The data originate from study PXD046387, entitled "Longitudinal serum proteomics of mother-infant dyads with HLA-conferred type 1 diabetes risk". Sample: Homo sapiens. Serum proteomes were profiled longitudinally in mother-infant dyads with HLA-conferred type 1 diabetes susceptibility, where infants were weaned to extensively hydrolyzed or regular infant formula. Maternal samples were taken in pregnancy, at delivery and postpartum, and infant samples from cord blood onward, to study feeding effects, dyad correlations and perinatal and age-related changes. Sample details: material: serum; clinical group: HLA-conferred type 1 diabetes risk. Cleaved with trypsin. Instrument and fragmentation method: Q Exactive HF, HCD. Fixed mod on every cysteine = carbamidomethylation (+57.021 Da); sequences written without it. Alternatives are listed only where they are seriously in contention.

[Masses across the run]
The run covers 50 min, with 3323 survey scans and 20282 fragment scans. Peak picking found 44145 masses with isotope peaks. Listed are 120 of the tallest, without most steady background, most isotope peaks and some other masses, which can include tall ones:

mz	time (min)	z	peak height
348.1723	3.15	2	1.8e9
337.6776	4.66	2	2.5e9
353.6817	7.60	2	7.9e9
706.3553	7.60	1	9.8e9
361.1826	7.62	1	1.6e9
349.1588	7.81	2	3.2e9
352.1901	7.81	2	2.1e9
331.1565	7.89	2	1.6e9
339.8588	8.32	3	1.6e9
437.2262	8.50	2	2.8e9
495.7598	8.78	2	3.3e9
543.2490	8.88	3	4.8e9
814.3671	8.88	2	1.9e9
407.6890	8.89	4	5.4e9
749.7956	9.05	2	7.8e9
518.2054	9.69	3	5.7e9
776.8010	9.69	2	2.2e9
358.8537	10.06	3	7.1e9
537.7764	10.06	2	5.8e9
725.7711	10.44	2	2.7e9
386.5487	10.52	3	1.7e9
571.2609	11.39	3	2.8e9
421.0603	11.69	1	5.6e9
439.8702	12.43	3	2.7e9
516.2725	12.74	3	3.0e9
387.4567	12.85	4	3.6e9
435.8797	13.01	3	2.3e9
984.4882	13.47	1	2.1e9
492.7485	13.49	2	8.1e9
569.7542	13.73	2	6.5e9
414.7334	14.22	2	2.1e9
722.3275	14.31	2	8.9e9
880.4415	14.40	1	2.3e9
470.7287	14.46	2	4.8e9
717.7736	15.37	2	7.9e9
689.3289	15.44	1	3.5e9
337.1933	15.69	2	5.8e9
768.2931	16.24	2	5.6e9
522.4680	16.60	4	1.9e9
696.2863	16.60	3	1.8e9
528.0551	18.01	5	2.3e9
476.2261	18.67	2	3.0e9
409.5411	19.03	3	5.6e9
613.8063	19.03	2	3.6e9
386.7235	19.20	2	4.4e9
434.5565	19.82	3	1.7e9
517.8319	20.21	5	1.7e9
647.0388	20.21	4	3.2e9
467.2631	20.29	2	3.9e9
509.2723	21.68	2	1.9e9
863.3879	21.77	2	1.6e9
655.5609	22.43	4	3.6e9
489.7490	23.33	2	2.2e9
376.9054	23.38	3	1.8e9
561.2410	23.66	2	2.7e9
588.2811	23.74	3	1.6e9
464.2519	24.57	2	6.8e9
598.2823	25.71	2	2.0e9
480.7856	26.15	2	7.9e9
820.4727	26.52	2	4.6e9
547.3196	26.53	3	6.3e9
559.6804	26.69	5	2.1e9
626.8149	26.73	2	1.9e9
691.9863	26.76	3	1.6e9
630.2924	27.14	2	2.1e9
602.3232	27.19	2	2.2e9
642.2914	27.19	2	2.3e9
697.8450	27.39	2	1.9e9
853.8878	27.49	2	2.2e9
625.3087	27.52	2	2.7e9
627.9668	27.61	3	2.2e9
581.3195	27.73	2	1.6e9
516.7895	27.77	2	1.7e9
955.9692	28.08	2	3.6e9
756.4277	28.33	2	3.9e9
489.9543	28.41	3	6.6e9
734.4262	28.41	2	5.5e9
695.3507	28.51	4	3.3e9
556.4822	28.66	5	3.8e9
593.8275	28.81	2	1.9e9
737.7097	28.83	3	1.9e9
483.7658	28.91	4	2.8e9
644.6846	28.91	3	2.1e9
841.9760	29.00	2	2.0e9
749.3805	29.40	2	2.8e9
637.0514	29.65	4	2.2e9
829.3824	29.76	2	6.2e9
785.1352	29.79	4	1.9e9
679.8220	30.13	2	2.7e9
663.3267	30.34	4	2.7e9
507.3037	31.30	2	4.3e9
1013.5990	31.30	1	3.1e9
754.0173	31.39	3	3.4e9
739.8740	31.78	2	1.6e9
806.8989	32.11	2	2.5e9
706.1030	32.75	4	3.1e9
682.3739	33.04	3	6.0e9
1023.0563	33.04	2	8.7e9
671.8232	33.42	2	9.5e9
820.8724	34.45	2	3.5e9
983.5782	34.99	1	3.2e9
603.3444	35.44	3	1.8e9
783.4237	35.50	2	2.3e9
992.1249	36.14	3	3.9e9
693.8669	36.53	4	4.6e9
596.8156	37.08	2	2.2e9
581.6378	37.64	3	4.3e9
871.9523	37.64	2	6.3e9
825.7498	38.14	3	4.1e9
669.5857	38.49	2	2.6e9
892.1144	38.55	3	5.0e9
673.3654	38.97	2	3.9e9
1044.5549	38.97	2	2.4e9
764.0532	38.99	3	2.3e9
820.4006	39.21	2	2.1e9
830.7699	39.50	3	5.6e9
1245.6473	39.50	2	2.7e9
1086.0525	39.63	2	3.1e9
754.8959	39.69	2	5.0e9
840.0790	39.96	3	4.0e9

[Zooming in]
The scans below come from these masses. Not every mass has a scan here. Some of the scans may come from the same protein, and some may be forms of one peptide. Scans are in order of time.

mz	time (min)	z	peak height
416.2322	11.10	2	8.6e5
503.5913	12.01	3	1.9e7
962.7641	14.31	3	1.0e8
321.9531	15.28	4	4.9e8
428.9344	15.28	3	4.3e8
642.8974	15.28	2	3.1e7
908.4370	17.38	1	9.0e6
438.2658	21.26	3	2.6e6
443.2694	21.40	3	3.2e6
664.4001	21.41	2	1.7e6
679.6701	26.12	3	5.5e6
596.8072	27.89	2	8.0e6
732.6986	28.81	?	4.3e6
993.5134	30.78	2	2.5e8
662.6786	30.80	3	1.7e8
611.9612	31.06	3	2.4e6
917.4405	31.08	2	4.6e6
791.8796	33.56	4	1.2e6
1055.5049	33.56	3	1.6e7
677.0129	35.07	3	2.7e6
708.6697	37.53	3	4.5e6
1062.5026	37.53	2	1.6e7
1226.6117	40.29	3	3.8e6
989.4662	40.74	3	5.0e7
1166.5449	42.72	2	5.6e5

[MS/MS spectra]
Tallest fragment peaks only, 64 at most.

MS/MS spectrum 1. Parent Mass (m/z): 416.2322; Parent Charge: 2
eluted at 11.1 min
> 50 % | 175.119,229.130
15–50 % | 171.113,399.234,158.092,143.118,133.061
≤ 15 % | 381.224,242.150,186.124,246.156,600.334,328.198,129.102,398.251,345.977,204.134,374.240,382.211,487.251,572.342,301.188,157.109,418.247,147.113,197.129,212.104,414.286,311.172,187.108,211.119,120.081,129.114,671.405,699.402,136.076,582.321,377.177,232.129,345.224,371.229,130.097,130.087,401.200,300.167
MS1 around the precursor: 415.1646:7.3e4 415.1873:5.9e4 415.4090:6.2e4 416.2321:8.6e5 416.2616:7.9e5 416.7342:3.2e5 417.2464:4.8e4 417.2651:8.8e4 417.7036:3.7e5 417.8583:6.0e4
Marked peaks: 133.06 = y1 +N; 232.13 = y2 +V; 487.25 = b5; 600.33 = b6 +L; 699.40 = b7 +V; 582.32 = b6-H2O; 572.34 = a6; 671.41 = a7
Ranked matches:
- KAGTELVN - 40%
Source protein: Apolipoprotein A-II (APOA2, P02652), if the peptide is right

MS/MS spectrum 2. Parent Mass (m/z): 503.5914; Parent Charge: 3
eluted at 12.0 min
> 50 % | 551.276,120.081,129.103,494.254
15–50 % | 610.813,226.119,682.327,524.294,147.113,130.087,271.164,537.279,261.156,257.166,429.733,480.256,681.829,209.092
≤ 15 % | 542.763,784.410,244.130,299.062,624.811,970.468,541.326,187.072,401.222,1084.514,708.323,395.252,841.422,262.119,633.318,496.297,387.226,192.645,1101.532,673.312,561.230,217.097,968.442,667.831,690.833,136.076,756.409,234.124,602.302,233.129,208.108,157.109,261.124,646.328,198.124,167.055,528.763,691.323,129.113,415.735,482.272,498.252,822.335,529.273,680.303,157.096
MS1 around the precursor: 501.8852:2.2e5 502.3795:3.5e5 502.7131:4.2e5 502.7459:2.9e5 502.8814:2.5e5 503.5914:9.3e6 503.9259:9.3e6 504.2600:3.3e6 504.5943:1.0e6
Marked peaks: 147.11 = y1 +K; 261.16 = y2 +N; 968.44 = y8; 157.11 = b2^2 +RR; 541.33 = b4 +VE; 271.16 = b4^2; 401.22 = b6^2 +PY; 429.73 = b7^2 +G; 494.25 = b8^2 +E; 551.28 = b9^2 +N; 624.81 = b10^2 +F; 681.83 = b11^2 +N; 129.10 = y1-H2O; 130.09 = y1-NH3; 244.13 = y2-NH3; 667.83 = y11-H2O^2; 395.25 = b3-NH3; 524.29 = b4-NH3; 784.41 = b6-NH3; 970.47 = b8-NH3; 1084.51 = b9-NH3; 542.76 = b9-NH3^2; 673.31 = b11-NH3^2; 129.11 = a1; 187.07 = internal GE; 233.13 = internal PY-CO; 234.12 = internal NF-CO; 261.12 = internal PY; 262.12 = internal NF; 482.27 = internal RVEP; 561.23 = internal PYGEN; 120.08 = Imm-F; 136.08 = Imm-Y
Ranked matches:
- RRVEPYGENFNK - 99%
Source protein: Apolipoprotein A-IV (APOA4, P06727)

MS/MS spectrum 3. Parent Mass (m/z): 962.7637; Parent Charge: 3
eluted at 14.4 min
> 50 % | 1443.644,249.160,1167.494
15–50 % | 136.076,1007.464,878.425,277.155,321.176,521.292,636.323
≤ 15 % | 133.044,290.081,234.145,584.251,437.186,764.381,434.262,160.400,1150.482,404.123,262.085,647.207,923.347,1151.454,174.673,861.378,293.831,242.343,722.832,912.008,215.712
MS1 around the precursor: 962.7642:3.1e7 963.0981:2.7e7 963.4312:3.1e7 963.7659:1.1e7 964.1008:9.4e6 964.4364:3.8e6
Marked peaks: -
Ranked matches: no reliable match

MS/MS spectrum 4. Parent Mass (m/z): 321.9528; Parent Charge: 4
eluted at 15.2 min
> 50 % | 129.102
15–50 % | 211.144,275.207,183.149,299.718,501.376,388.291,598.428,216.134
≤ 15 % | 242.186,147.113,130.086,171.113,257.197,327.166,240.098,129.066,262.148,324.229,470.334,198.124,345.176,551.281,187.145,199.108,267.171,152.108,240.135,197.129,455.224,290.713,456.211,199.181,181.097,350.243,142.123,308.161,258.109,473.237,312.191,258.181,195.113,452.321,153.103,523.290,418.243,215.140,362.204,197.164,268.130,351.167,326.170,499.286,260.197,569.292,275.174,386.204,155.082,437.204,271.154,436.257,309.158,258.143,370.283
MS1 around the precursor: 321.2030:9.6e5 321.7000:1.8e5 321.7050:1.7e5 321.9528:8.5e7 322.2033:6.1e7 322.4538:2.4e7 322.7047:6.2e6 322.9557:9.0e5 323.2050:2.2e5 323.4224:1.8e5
Marked peaks: 147.11 = y1 +K; 275.21 = y2 +K; 388.29 = y3 +I; 501.38 = y4 +L; 598.43 = y5 +P; 299.72 = y5^2; 350.24 = y6^2 +T; 216.13 = b2 +SK; 345.18 = b3 +E; 473.24 = b4 +Q; 129.10 = y1-H2O; 130.09 = y1-NH3; 257.20 = y2-H2O; 258.18 = y2-NH3; 370.28 = y3-H2O; 198.12 = b2-H2O; 199.11 = b2-NH3; 327.17 = b3-H2O; 455.22 = b4-H2O; 456.21 = b4-NH3; 569.29 = b5-NH3; 312.19 = internal LTP; 324.23 = internal PLI; 386.20 = internal KEQ; 452.32 = internal PLIK; 499.29 = internal KEQL
Ranked matches:
- SKEQLTPLIKK - 99%
Source protein: Apolipoprotein A-II (APOA2, P02652)

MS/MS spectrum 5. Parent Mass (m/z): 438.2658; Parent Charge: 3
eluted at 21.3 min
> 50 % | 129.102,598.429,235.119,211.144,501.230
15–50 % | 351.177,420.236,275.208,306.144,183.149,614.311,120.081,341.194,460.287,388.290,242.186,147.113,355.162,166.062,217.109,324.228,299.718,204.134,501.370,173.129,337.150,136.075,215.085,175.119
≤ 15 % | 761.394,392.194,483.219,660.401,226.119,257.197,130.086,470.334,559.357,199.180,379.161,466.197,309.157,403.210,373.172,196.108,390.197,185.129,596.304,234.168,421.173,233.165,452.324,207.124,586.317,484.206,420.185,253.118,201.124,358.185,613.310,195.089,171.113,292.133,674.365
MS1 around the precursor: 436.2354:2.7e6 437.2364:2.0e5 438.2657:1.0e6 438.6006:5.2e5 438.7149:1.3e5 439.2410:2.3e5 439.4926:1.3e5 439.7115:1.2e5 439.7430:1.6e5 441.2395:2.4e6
Compared with scan 4, the neutral mass is about 27.99 Da heavier. Recurring here: scan 4's y1, y2, y3, y5 and y5^2. Shifted by that mass: that scan's b3 to 373.17, b4 to 501.23.
Marked peaks: 147.11 = y1 +K; 275.21 = y2 +K; 388.29 = y3 +I; 598.43 = y5 +PL; 299.72 = y5^2; 373.17 = b3 +(+27.99)-SKE; 501.23 = b4 +Q; 614.31 = b5 +L; 358.19 = b6^2 +T; 129.10 = y1-H2O; 130.09 = y1-NH3; 257.20 = y2-H2O; 226.12 = b2-H2O; 355.16 = b3-H2O; 483.22 = b4-H2O; 484.21 = b4-NH3; 596.30 = b5-H2O; 586.32 = a5; 324.23 = internal PLI; 452.32 = internal PLIK
Ranked matches:
- (+27.99)-SKEQLTPLIKK - 80%
- S(+27.99)KEQLTPLIKK - 5%
These differ only in where the modification sits.
Source protein: Apolipoprotein A-II (APOA2, P02652)

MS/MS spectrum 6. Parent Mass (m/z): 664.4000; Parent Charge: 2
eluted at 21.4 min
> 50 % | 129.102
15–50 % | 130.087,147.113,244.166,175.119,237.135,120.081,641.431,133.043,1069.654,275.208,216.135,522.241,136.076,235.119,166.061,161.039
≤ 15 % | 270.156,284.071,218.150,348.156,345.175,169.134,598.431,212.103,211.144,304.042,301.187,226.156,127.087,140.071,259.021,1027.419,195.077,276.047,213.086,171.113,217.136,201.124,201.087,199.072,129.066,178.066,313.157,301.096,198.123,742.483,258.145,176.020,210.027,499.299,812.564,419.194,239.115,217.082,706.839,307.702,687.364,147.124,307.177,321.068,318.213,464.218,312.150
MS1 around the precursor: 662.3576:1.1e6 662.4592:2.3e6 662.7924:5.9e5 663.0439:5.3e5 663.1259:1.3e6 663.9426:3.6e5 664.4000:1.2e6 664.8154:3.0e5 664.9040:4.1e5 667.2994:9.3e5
Compared with scan 4, this peptide measures about 43.00 Da heavier. Recurring here: that scan's b2, b3 and y1. Shifted by that mass: that scan's y2 to 318.21, y5 to 641.43.
Marked peaks: 147.11 = y1 +K; 318.21 = y2 +K(+43.01); 641.43 = y5 +PLI; 742.48 = y6 +T; 216.14 = b2 +SK; 345.18 = b3 +E; 687.36 = b6 +QLT; 129.10 = y1-H2O; 130.09 = y1-NH3; 301.19 = y2-NH3; 198.12 = b2-H2O
Ranked matches:
- SKEQLTPLIK(+43.01)K - 90%
Source protein: Apolipoprotein A-II (APOA2, P02652)

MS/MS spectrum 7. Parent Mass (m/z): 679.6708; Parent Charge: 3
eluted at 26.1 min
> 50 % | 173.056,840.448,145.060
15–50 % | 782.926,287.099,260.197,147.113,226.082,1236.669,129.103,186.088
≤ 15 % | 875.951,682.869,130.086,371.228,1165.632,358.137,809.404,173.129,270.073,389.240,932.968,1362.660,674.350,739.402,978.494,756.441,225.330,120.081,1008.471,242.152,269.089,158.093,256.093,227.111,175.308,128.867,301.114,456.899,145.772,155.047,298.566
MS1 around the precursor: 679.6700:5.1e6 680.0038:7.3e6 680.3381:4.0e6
Marked peaks: 147.11 = y1 +K; 260.20 = y2 +L; 389.24 = y3 +E; 1165.63 = y10; 1236.67 = y11 +A; 682.87 = y12^2 +Q; 739.40 = y13^2 +L; 782.93 = y14^2 +S; 840.45 = y15^2 +D; 875.95 = y16^2 +A; 173.06 = b1 +(+43.01)-E; 287.10 = b2 +N; 358.14 = b3 +A; 129.10 = y1-H2O; 130.09 = y1-NH3; 371.23 = y3-H2O; 674.35 = y12-NH3^2; 269.09 = b2-H2O; 270.07 = b2-NH3; 145.06 = a1; 158.09 = internal NA-CO; 186.09 = internal NA; 242.15 = internal LQ; 301.11 = internal NAD
Ranked matches:
- (+43.01)-ENADSLQASLRPHADELK - 90%
Source protein: Apolipoprotein A-IV (APOA4, P06727)

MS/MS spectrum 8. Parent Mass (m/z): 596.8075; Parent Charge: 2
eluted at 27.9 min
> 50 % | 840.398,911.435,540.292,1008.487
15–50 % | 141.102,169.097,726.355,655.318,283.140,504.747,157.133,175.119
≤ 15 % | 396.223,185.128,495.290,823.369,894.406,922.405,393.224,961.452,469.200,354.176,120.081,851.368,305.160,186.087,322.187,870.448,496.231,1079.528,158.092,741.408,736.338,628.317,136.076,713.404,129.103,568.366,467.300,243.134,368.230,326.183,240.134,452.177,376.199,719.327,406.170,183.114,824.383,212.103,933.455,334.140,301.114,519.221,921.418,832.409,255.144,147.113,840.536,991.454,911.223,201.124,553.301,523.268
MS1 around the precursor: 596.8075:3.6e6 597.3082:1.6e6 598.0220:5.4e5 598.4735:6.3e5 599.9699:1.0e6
Marked peaks: 175.12 = y1 +R; 322.19 = y2 +F; 393.22 = y3 +A; 540.29 = y4 +F; 655.32 = y5 +D; 726.36 = y6 +A; 840.40 = y7 +N; 911.44 = y8 +A; 1008.49 = y9 +P; 504.75 = y9^2; 1079.53 = y10 +A; 185.13 = b2 +IA; 158.09 = y1-NH3; 305.16 = y2-NH3; 376.20 = y3-NH3; 523.27 = y4-NH3; 823.37 = y7-NH3; 894.41 = y8-NH3; 991.45 = y9-NH3; 496.23 = y9-NH3^2; 157.13 = a2; 141.10 = internal AP-CO; 169.10 = internal AP; 186.09 = internal AN; 240.13 = internal APA; 283.14 = internal PAN; 301.11 = internal NAD; 334.14 = internal ADF; 354.18 = internal APAN; 469.20 = internal PANAD; 120.08 = Imm-F
Ranked matches:
- IAPANADFAFR - 99%
Source protein: Kallistatin (SERPINA4, P29622)

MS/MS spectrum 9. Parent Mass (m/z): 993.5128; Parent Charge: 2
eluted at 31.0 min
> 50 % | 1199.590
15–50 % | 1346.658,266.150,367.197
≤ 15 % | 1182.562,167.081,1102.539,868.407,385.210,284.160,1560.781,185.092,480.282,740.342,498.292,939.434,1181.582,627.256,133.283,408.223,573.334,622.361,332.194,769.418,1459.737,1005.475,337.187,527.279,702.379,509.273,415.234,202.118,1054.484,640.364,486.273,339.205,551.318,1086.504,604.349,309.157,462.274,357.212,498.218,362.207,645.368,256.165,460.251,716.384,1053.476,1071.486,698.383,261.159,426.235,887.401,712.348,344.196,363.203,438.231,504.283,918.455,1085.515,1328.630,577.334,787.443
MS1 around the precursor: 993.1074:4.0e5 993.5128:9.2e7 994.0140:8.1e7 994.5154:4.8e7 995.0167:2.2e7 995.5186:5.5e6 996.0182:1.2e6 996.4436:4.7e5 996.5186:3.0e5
Marked peaks: 261.16 = y2 +NK; 332.19 = y3 +A; 460.25 = y4 +Q; 573.33 = y5 +L; 702.38 = y6 +E; 918.46 = y8 +SE; 1005.48 = y9 +S; 1102.54 = y10 +P; 1199.59 = y11 +P; 1346.66 = y12 +F; 1459.74 = y13 +L; 1560.78 = y14 +T; 426.24 = b5; 527.28 = b6 +T; 640.36 = b7 +L; 787.44 = b8 +F; 1085.52 = y10-NH3; 1181.58 = y11-H2O; 1182.56 = y11-NH3; 1328.63 = y12-H2O; 309.16 = b4-H2O; 408.22 = b5-H2O; 509.27 = b6-H2O; 622.36 = b7-H2O; 769.42 = b8-H2O; 167.08 = internal PS-H2O; 185.09 = internal PS; 266.15 = internal PSV-H2O; 284.16 = internal PSV; 344.20 = internal TLF-H2O; 362.21 = internal TLF; 385.21 = internal PSVT; 498.22 = internal PPSSE; 498.29 = internal PSVTL
Ranked matches:
- AAPSVTLFPPSSEELQANK - 99%
Source protein: Immunoglobulin lambda constant 2 (IGLC2, P0DOY2) (or a close relative)

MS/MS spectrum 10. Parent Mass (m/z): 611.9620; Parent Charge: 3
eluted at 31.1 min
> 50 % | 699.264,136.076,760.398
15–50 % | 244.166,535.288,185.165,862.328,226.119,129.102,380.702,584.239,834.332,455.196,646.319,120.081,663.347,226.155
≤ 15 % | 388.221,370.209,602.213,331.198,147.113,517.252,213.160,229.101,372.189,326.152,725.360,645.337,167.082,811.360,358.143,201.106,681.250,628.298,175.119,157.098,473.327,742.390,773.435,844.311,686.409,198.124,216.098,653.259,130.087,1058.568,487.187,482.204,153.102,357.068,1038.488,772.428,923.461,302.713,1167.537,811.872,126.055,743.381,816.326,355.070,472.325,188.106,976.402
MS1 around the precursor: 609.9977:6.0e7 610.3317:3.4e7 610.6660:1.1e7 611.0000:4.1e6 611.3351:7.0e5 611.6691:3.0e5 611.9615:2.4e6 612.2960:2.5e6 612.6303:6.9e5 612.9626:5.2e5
Marked peaks: 147.11 = y1 +K; 244.17 = y2 +P; 331.20 = y3 +S; 388.22 = y4 +G; 535.29 = y5 +F; 663.35 = y6 +Q; 760.40 = y7 +P; 380.70 = y7^2; 923.46 = y8 +Y; 1038.49 = y9 +D; 1167.54 = y10 +E; 811.36 = y14^2; 213.16 = b2 +LV; 129.10 = y1-H2O; 130.09 = y1-NH3; 226.16 = y2-H2O; 157.10 = y3-H2O^2; 370.21 = y4-H2O; 645.34 = y6-H2O; 646.32 = y6-NH3; 742.39 = y7-H2O; 743.38 = y7-NH3; 372.19 = y7-NH3^2; 185.17 = a2; 198.12 = internal PQ-CO; 201.11 = internal PM-CO; 226.12 = internal PQ; 229.10 = internal PM; 326.15 = internal PPM; 358.14 = internal PME; 455.20 = internal PPME; 487.19 = internal PMEE; 584.24 = internal PPMEE; 602.21 = internal PMEED; 699.26 = internal PPMEED; 120.08 = Imm-F; 136.08 = Imm-Y
Ranked matches:
- LVPPMEEDYPQFGSPK - 99%
Source protein: Alpha-2-antiplasmin (SERPINF2, P08697)

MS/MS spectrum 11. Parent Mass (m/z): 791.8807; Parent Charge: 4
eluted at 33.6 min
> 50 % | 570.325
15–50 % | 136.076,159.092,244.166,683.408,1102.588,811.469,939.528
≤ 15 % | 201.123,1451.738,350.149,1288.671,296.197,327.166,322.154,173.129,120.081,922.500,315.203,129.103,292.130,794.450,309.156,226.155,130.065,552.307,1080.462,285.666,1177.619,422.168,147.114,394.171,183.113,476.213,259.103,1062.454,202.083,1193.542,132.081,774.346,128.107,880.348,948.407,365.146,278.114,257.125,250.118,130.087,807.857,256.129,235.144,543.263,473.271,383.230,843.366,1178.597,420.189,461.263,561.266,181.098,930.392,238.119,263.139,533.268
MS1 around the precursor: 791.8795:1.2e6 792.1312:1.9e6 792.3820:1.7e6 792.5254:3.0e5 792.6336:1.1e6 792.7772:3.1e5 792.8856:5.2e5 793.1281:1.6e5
Marked peaks: 147.11 = y1 +K; 244.17 = y2 +P; 315.20 = y3 +A; 473.27 = y5 +GT; 570.33 = y6 +P; 285.67 = y6^2; 683.41 = y7 +L; 811.47 = y8 +Q; 939.53 = y9 +Q; 1102.59 = y10 +Y; 1288.67 = y11 +W; 1451.74 = y12 +Y; 201.12 = b2 +VT; 561.27 = b5 +ISC; 1080.46 = b11; 1193.54 = b12 +I; 129.10 = y1-H2O; 130.09 = y1-NH3; 226.16 = y2-H2O; 922.50 = y9-NH3; 461.26 = y9-H2O^2; 183.11 = b2-H2O; 296.20 = b3-H2O; 383.23 = b4-H2O; 543.26 = b5-H2O; 774.35 = b8-H2O; 948.41 = b10-H2O; 1062.45 = b11-H2O; 173.13 = a2; 202.08 = internal SN; 235.14 = internal YV-CO; 238.12 = internal PGT-H2O; 250.12 = internal NY-CO; 256.13 = internal PGT; 257.13 = internal QQ; 259.10 = internal GSN; 263.14 = internal YV; 278.11 = internal NY; 292.13 = internal YQ; 322.15 = internal YW-CO; 327.17 = internal PGTA; 350.15 = internal YW; 365.15 = internal SNY; 420.19 = internal YQQ; 422.17 = internal GSNY; 533.27 = internal YQQL; 136.08 = Imm-Y; 159.09 = Imm-W
Ranked matches:
- VTISCSGSSSNIGSNYVYWYQQLPGTAPK - 99%
Source protein: Immunoglobulin lambda variable 1-47 (IGLV1-47, P01700)

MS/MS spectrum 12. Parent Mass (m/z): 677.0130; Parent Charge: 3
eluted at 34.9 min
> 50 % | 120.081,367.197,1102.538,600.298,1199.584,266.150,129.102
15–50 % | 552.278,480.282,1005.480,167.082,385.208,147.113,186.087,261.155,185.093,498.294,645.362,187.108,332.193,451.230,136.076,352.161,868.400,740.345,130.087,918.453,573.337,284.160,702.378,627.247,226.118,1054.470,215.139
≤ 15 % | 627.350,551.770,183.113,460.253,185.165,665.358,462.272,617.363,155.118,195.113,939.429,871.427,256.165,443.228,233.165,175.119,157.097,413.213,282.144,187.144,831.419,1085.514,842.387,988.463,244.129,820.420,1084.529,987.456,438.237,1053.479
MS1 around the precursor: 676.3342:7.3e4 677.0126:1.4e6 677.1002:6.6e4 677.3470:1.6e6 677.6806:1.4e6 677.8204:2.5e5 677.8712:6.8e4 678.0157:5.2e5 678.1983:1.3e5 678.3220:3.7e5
Compared with scan 9, this peptide measures about 43.01 Da heavier. The peaks in common include scan 9's y3, y4, y5, y6, y8, y9, y10 and y11.
Marked peaks: 147.11 = y1 +K; 261.16 = y2 +N; 332.19 = y3 +A; 460.25 = y4 +Q; 573.34 = y5 +L; 702.38 = y6 +E; 831.42 = y7 +E; 918.45 = y8 +S; 1005.48 = y9 +S; 1102.54 = y10 +P; 551.77 = y10^2; 1199.58 = y11 +P; 600.30 = y11^2; 186.09 = b2 +(+43.01)-AA; 129.10 = y1-H2O; 130.09 = y1-NH3; 244.13 = y2-NH3; 443.23 = y4-NH3; 988.46 = y9-NH3; 1084.53 = y10-H2O; 1085.51 = y10-NH3; 352.16 = b4-H2O; 451.23 = b5-H2O; 552.28 = b6-H2O; 665.36 = b7-H2O; 157.10 = internal PS-CO; 167.08 = internal PS-H2O; 185.09 = internal PS; 187.11 = internal SV; 187.14 = internal TL-CO; 195.11 = internal PP; 215.14 = internal TL; 266.15 = internal PSV-H2O; 282.14 = internal PPS; 284.16 = internal PSV; 385.21 = internal PSVT; 498.29 = internal PSVTL; 645.36 = internal PSVTLF; 120.08 = Imm-F
Ranked matches:
- (+43.01)-AAPSVTLFPPSSEELQANK - 85%
Source protein: Immunoglobulin lambda constant 2 (IGLC2, P0DOY2) (or a close relative)

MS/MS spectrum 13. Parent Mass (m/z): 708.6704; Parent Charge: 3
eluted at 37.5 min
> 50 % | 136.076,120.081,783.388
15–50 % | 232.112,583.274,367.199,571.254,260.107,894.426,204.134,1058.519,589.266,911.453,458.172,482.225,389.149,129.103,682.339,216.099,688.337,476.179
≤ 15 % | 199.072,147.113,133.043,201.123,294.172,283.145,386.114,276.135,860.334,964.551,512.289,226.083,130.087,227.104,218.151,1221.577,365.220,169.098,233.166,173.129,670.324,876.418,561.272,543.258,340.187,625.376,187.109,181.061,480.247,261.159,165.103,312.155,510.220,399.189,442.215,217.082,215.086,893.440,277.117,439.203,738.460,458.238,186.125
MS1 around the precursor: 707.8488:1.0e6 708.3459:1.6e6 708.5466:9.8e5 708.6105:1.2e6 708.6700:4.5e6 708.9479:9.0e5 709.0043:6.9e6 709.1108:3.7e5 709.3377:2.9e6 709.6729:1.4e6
Marked peaks: 147.11 = y1 +K; 204.13 = y2 +G; 367.20 = y3 +Y; 482.23 = y4 +D; 583.27 = y5 +T; 682.34 = y6 +V; 783.39 = y7 +T; 911.45 = y8 +Q; 1058.52 = y9 +F; 1221.58 = y10 +Y; 260.11 = b2 +CV; 389.15 = b3 +E; 476.18 = b4 +S; 589.27 = b5 +L; 688.34 = b6 +V; 129.10 = y1-H2O; 130.09 = y1-NH3; 186.13 = y2-H2O; 187.11 = y2-NH3; 893.44 = y8-H2O; 894.43 = y8-NH3; 458.17 = b4-H2O; 571.25 = b5-H2O; 670.32 = b6-H2O; 133.04 = a1; 232.11 = a2; 561.27 = a5; 173.13 = internal SL-CO; 199.07 = internal ES-H2O; 201.12 = internal SL; 216.10 = internal SQ; 217.08 = internal ES; 276.14 = internal FQ; 120.08 = Imm-F; 136.08 = Imm-Y
Ranked matches:
- CVESLVSQYFQTVTDYGK - 99%
Source protein: Apolipoprotein A-II (APOA2, P02652)

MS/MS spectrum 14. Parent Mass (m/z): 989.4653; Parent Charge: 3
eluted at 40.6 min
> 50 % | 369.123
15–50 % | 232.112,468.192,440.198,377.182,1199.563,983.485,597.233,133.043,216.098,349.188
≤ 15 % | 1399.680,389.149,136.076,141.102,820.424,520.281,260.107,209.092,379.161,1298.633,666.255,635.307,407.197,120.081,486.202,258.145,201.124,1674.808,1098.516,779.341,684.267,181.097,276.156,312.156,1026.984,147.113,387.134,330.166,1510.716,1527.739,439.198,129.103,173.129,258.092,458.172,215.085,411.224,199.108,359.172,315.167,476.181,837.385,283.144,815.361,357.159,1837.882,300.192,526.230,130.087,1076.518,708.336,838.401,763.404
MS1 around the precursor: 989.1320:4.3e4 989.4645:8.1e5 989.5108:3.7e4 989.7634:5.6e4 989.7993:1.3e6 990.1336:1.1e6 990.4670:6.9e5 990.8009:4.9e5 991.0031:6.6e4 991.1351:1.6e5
Marked peaks: 147.11 = y1 +K; 276.16 = y2 +E; 407.20 = y3 +M; 520.28 = y4 +L; 635.31 = y5 +D; 763.40 = y6 +K; 820.42 = y7 +G; 983.49 = y8 +Y; 1098.52 = y9 +D; 1199.56 = y10 +T; 1298.63 = y11 +V; 1399.68 = y12 +T; 1527.74 = y13 +Q; 1674.81 = y14 +F; 1837.88 = y15 +Y; 1026.98 = y17^2 +SQ; 1076.52 = y18^2 +V; 387.13 = b3 +EPC; 486.20 = b4 +V; 815.36 = b7 +ESL; 129.10 = y1-H2O; 130.09 = y1-NH3; 258.15 = y2-H2O; 1510.72 = y13-NH3; 209.09 = b2-H2O; 369.12 = b3-H2O; 468.19 = b4-H2O; 597.23 = b5-H2O; 684.27 = b6-H2O; 199.11 = a2; 173.13 = internal SL-CO; 201.12 = internal SL; 216.10 = internal SQ; 232.11 = internal CV-CO; 258.09 = internal PC; 260.11 = internal CV; 300.19 = internal SLV; 312.16 = internal ESL-H2O; 315.17 = internal VSQ; 330.17 = internal ESL; 349.19 = internal YGK; 357.16 = internal PCV; 359.17 = internal FQT-H2O; 377.18 = internal FQT; 379.16 = internal SQY; 389.15 = internal CVE; 439.20 = internal QYF; 476.18 = internal CVES; 526.23 = internal SQYF; 120.08 = Imm-F; 133.04 = Imm-C(cam); 136.08 = Imm-Y
Ranked matches:
- EPCVESLVSQYFQTVTDYGKDLMEK - 99%
Source protein: Apolipoprotein A-II (APOA2, P02652)

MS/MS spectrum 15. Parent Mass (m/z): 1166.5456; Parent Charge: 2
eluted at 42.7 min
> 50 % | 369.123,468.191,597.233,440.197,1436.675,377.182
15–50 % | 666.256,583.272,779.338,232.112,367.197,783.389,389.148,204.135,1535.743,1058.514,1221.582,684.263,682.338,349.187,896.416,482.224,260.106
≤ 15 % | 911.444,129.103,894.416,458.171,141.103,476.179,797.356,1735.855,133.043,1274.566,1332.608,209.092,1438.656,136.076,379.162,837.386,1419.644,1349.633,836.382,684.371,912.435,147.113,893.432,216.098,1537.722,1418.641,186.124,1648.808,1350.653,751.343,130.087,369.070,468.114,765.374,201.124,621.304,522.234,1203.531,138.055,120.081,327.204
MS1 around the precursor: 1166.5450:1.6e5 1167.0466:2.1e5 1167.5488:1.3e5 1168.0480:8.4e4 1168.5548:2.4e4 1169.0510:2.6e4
Against scan 13, this peptide measures about 208.09 Da heavier. Recurring here: that scan's y3, y4, y5, y6, y7, y8, y9 and y10. Shifted by that mass: that scan's b2 to 468.19 (b4 here), b3 to 597.23 (b5 here), b4 to 684.26 (b6 here), b5 to 797.36 (b7 here), b6 to 896.42 (b8 here).
Marked peaks: 147.11 = y1 +K; 204.14 = y2 +G; 367.20 = y3 +Y; 482.22 = y4 +D; 583.27 = y5 +T; 682.34 = y6 +V; 783.39 = y7 +T; 911.44 = y8 +Q; 1058.51 = y9 +F; 1221.58 = y10 +Y; 1349.63 = y11 +Q; 1436.68 = y12 +S; 1535.74 = y13 +V; 1648.81 = y14 +L; 1735.86 = y15 +S; 209.09 = b2 +(-18.01)-EP; 369.12 = b3 +C; 468.19 = b4 +V; 597.23 = b5 +E; 684.26 = b6 +S; 797.36 = b7 +L; 896.42 = b8 +V; 1274.57 = b11 +SQY; 129.10 = y1-H2O; 130.09 = y1-NH3; 186.12 = y2-H2O; 349.19 = y3-H2O; 765.37 = y7-H2O; 893.43 = y8-H2O; 894.42 = y8-NH3; 1332.61 = y11-NH3; 1419.64 = y12-NH3; 666.26 = b6-H2O; 779.34 = b7-H2O; 440.20 = a4; 201.12 = internal SL; 216.10 = internal SQ; 232.11 = internal CV-CO; 260.11 = internal CV; 377.18 = internal FQT; 379.16 = internal SQY; 389.15 = internal CVE; 476.18 = internal CVES; 120.08 = Imm-F; 133.04 = Imm-C(cam); 136.08 = Imm-Y
Ranked matches:
- (-18.01)-EPCVESLVSQYFQTVTDYGK - 75%
Source protein: Apolipoprotein A-II (APOA2, P02652), if the peptide is right

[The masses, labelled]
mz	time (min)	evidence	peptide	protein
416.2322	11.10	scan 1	KAGTELVN (only a guess)	APOA2, if the peptide is right
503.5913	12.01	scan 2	RRVEPYGENFNK	APOA4
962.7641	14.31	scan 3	unassigned	-
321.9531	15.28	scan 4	SKEQLTPLIKK	APOA2
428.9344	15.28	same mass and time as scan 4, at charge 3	SKEQLTPLIKK	APOA2
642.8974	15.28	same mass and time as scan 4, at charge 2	SKEQLTPLIKK	APOA2
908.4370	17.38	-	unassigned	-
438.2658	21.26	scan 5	(+27.99)-SKEQLTPLIKK (site uncertain)	APOA2
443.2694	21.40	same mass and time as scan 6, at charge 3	SKEQLTPLIK(+43.01)K	APOA2
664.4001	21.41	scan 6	SKEQLTPLIK(+43.01)K	APOA2
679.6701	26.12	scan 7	(+43.01)-ENADSLQASLRPHADELK	APOA4
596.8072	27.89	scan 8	IAPANADFAFR	SERPINA4
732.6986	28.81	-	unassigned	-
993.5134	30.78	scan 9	AAPSVTLFPPSSEELQANK	IGLC2 (or a close relative)
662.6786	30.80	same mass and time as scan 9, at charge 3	AAPSVTLFPPSSEELQANK	IGLC2 (or a close relative)
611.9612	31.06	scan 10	LVPPMEEDYPQFGSPK	SERPINF2
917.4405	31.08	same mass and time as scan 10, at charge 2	LVPPMEEDYPQFGSPK	SERPINF2
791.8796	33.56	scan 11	VTISCSGSSSNIGSNYVYWYQQLPGTAPK	IGLV1-47
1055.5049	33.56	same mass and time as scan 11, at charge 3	VTISCSGSSSNIGSNYVYWYQQLPGTAPK	IGLV1-47
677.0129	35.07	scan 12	(+43.01)-AAPSVTLFPPSSEELQANK	IGLC2 (or a close relative)
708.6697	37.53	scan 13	CVESLVSQYFQTVTDYGK	APOA2
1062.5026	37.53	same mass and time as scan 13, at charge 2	CVESLVSQYFQTVTDYGK	APOA2
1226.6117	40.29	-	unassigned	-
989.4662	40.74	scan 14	EPCVESLVSQYFQTVTDYGKDLMEK	APOA2
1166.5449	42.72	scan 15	(-18.01)-EPCVESLVSQYFQTVTDYGK (uncertain)	APOA2, if the peptide is right

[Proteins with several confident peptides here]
- Scans 2 and 7: 2 peptides of Apolipoprotein A-IV (APOA4, P06727). These scans cover residues 170-187 and 305-316 of its 396 residues.
- Scans 4, 5, 6, 13 and 14: 3 peptides of Apolipoprotein A-II (APOA2, P02652). These scans cover residues 27-51 and 68-78 of its 100 residues. Scans 1 and 15 may belong here too.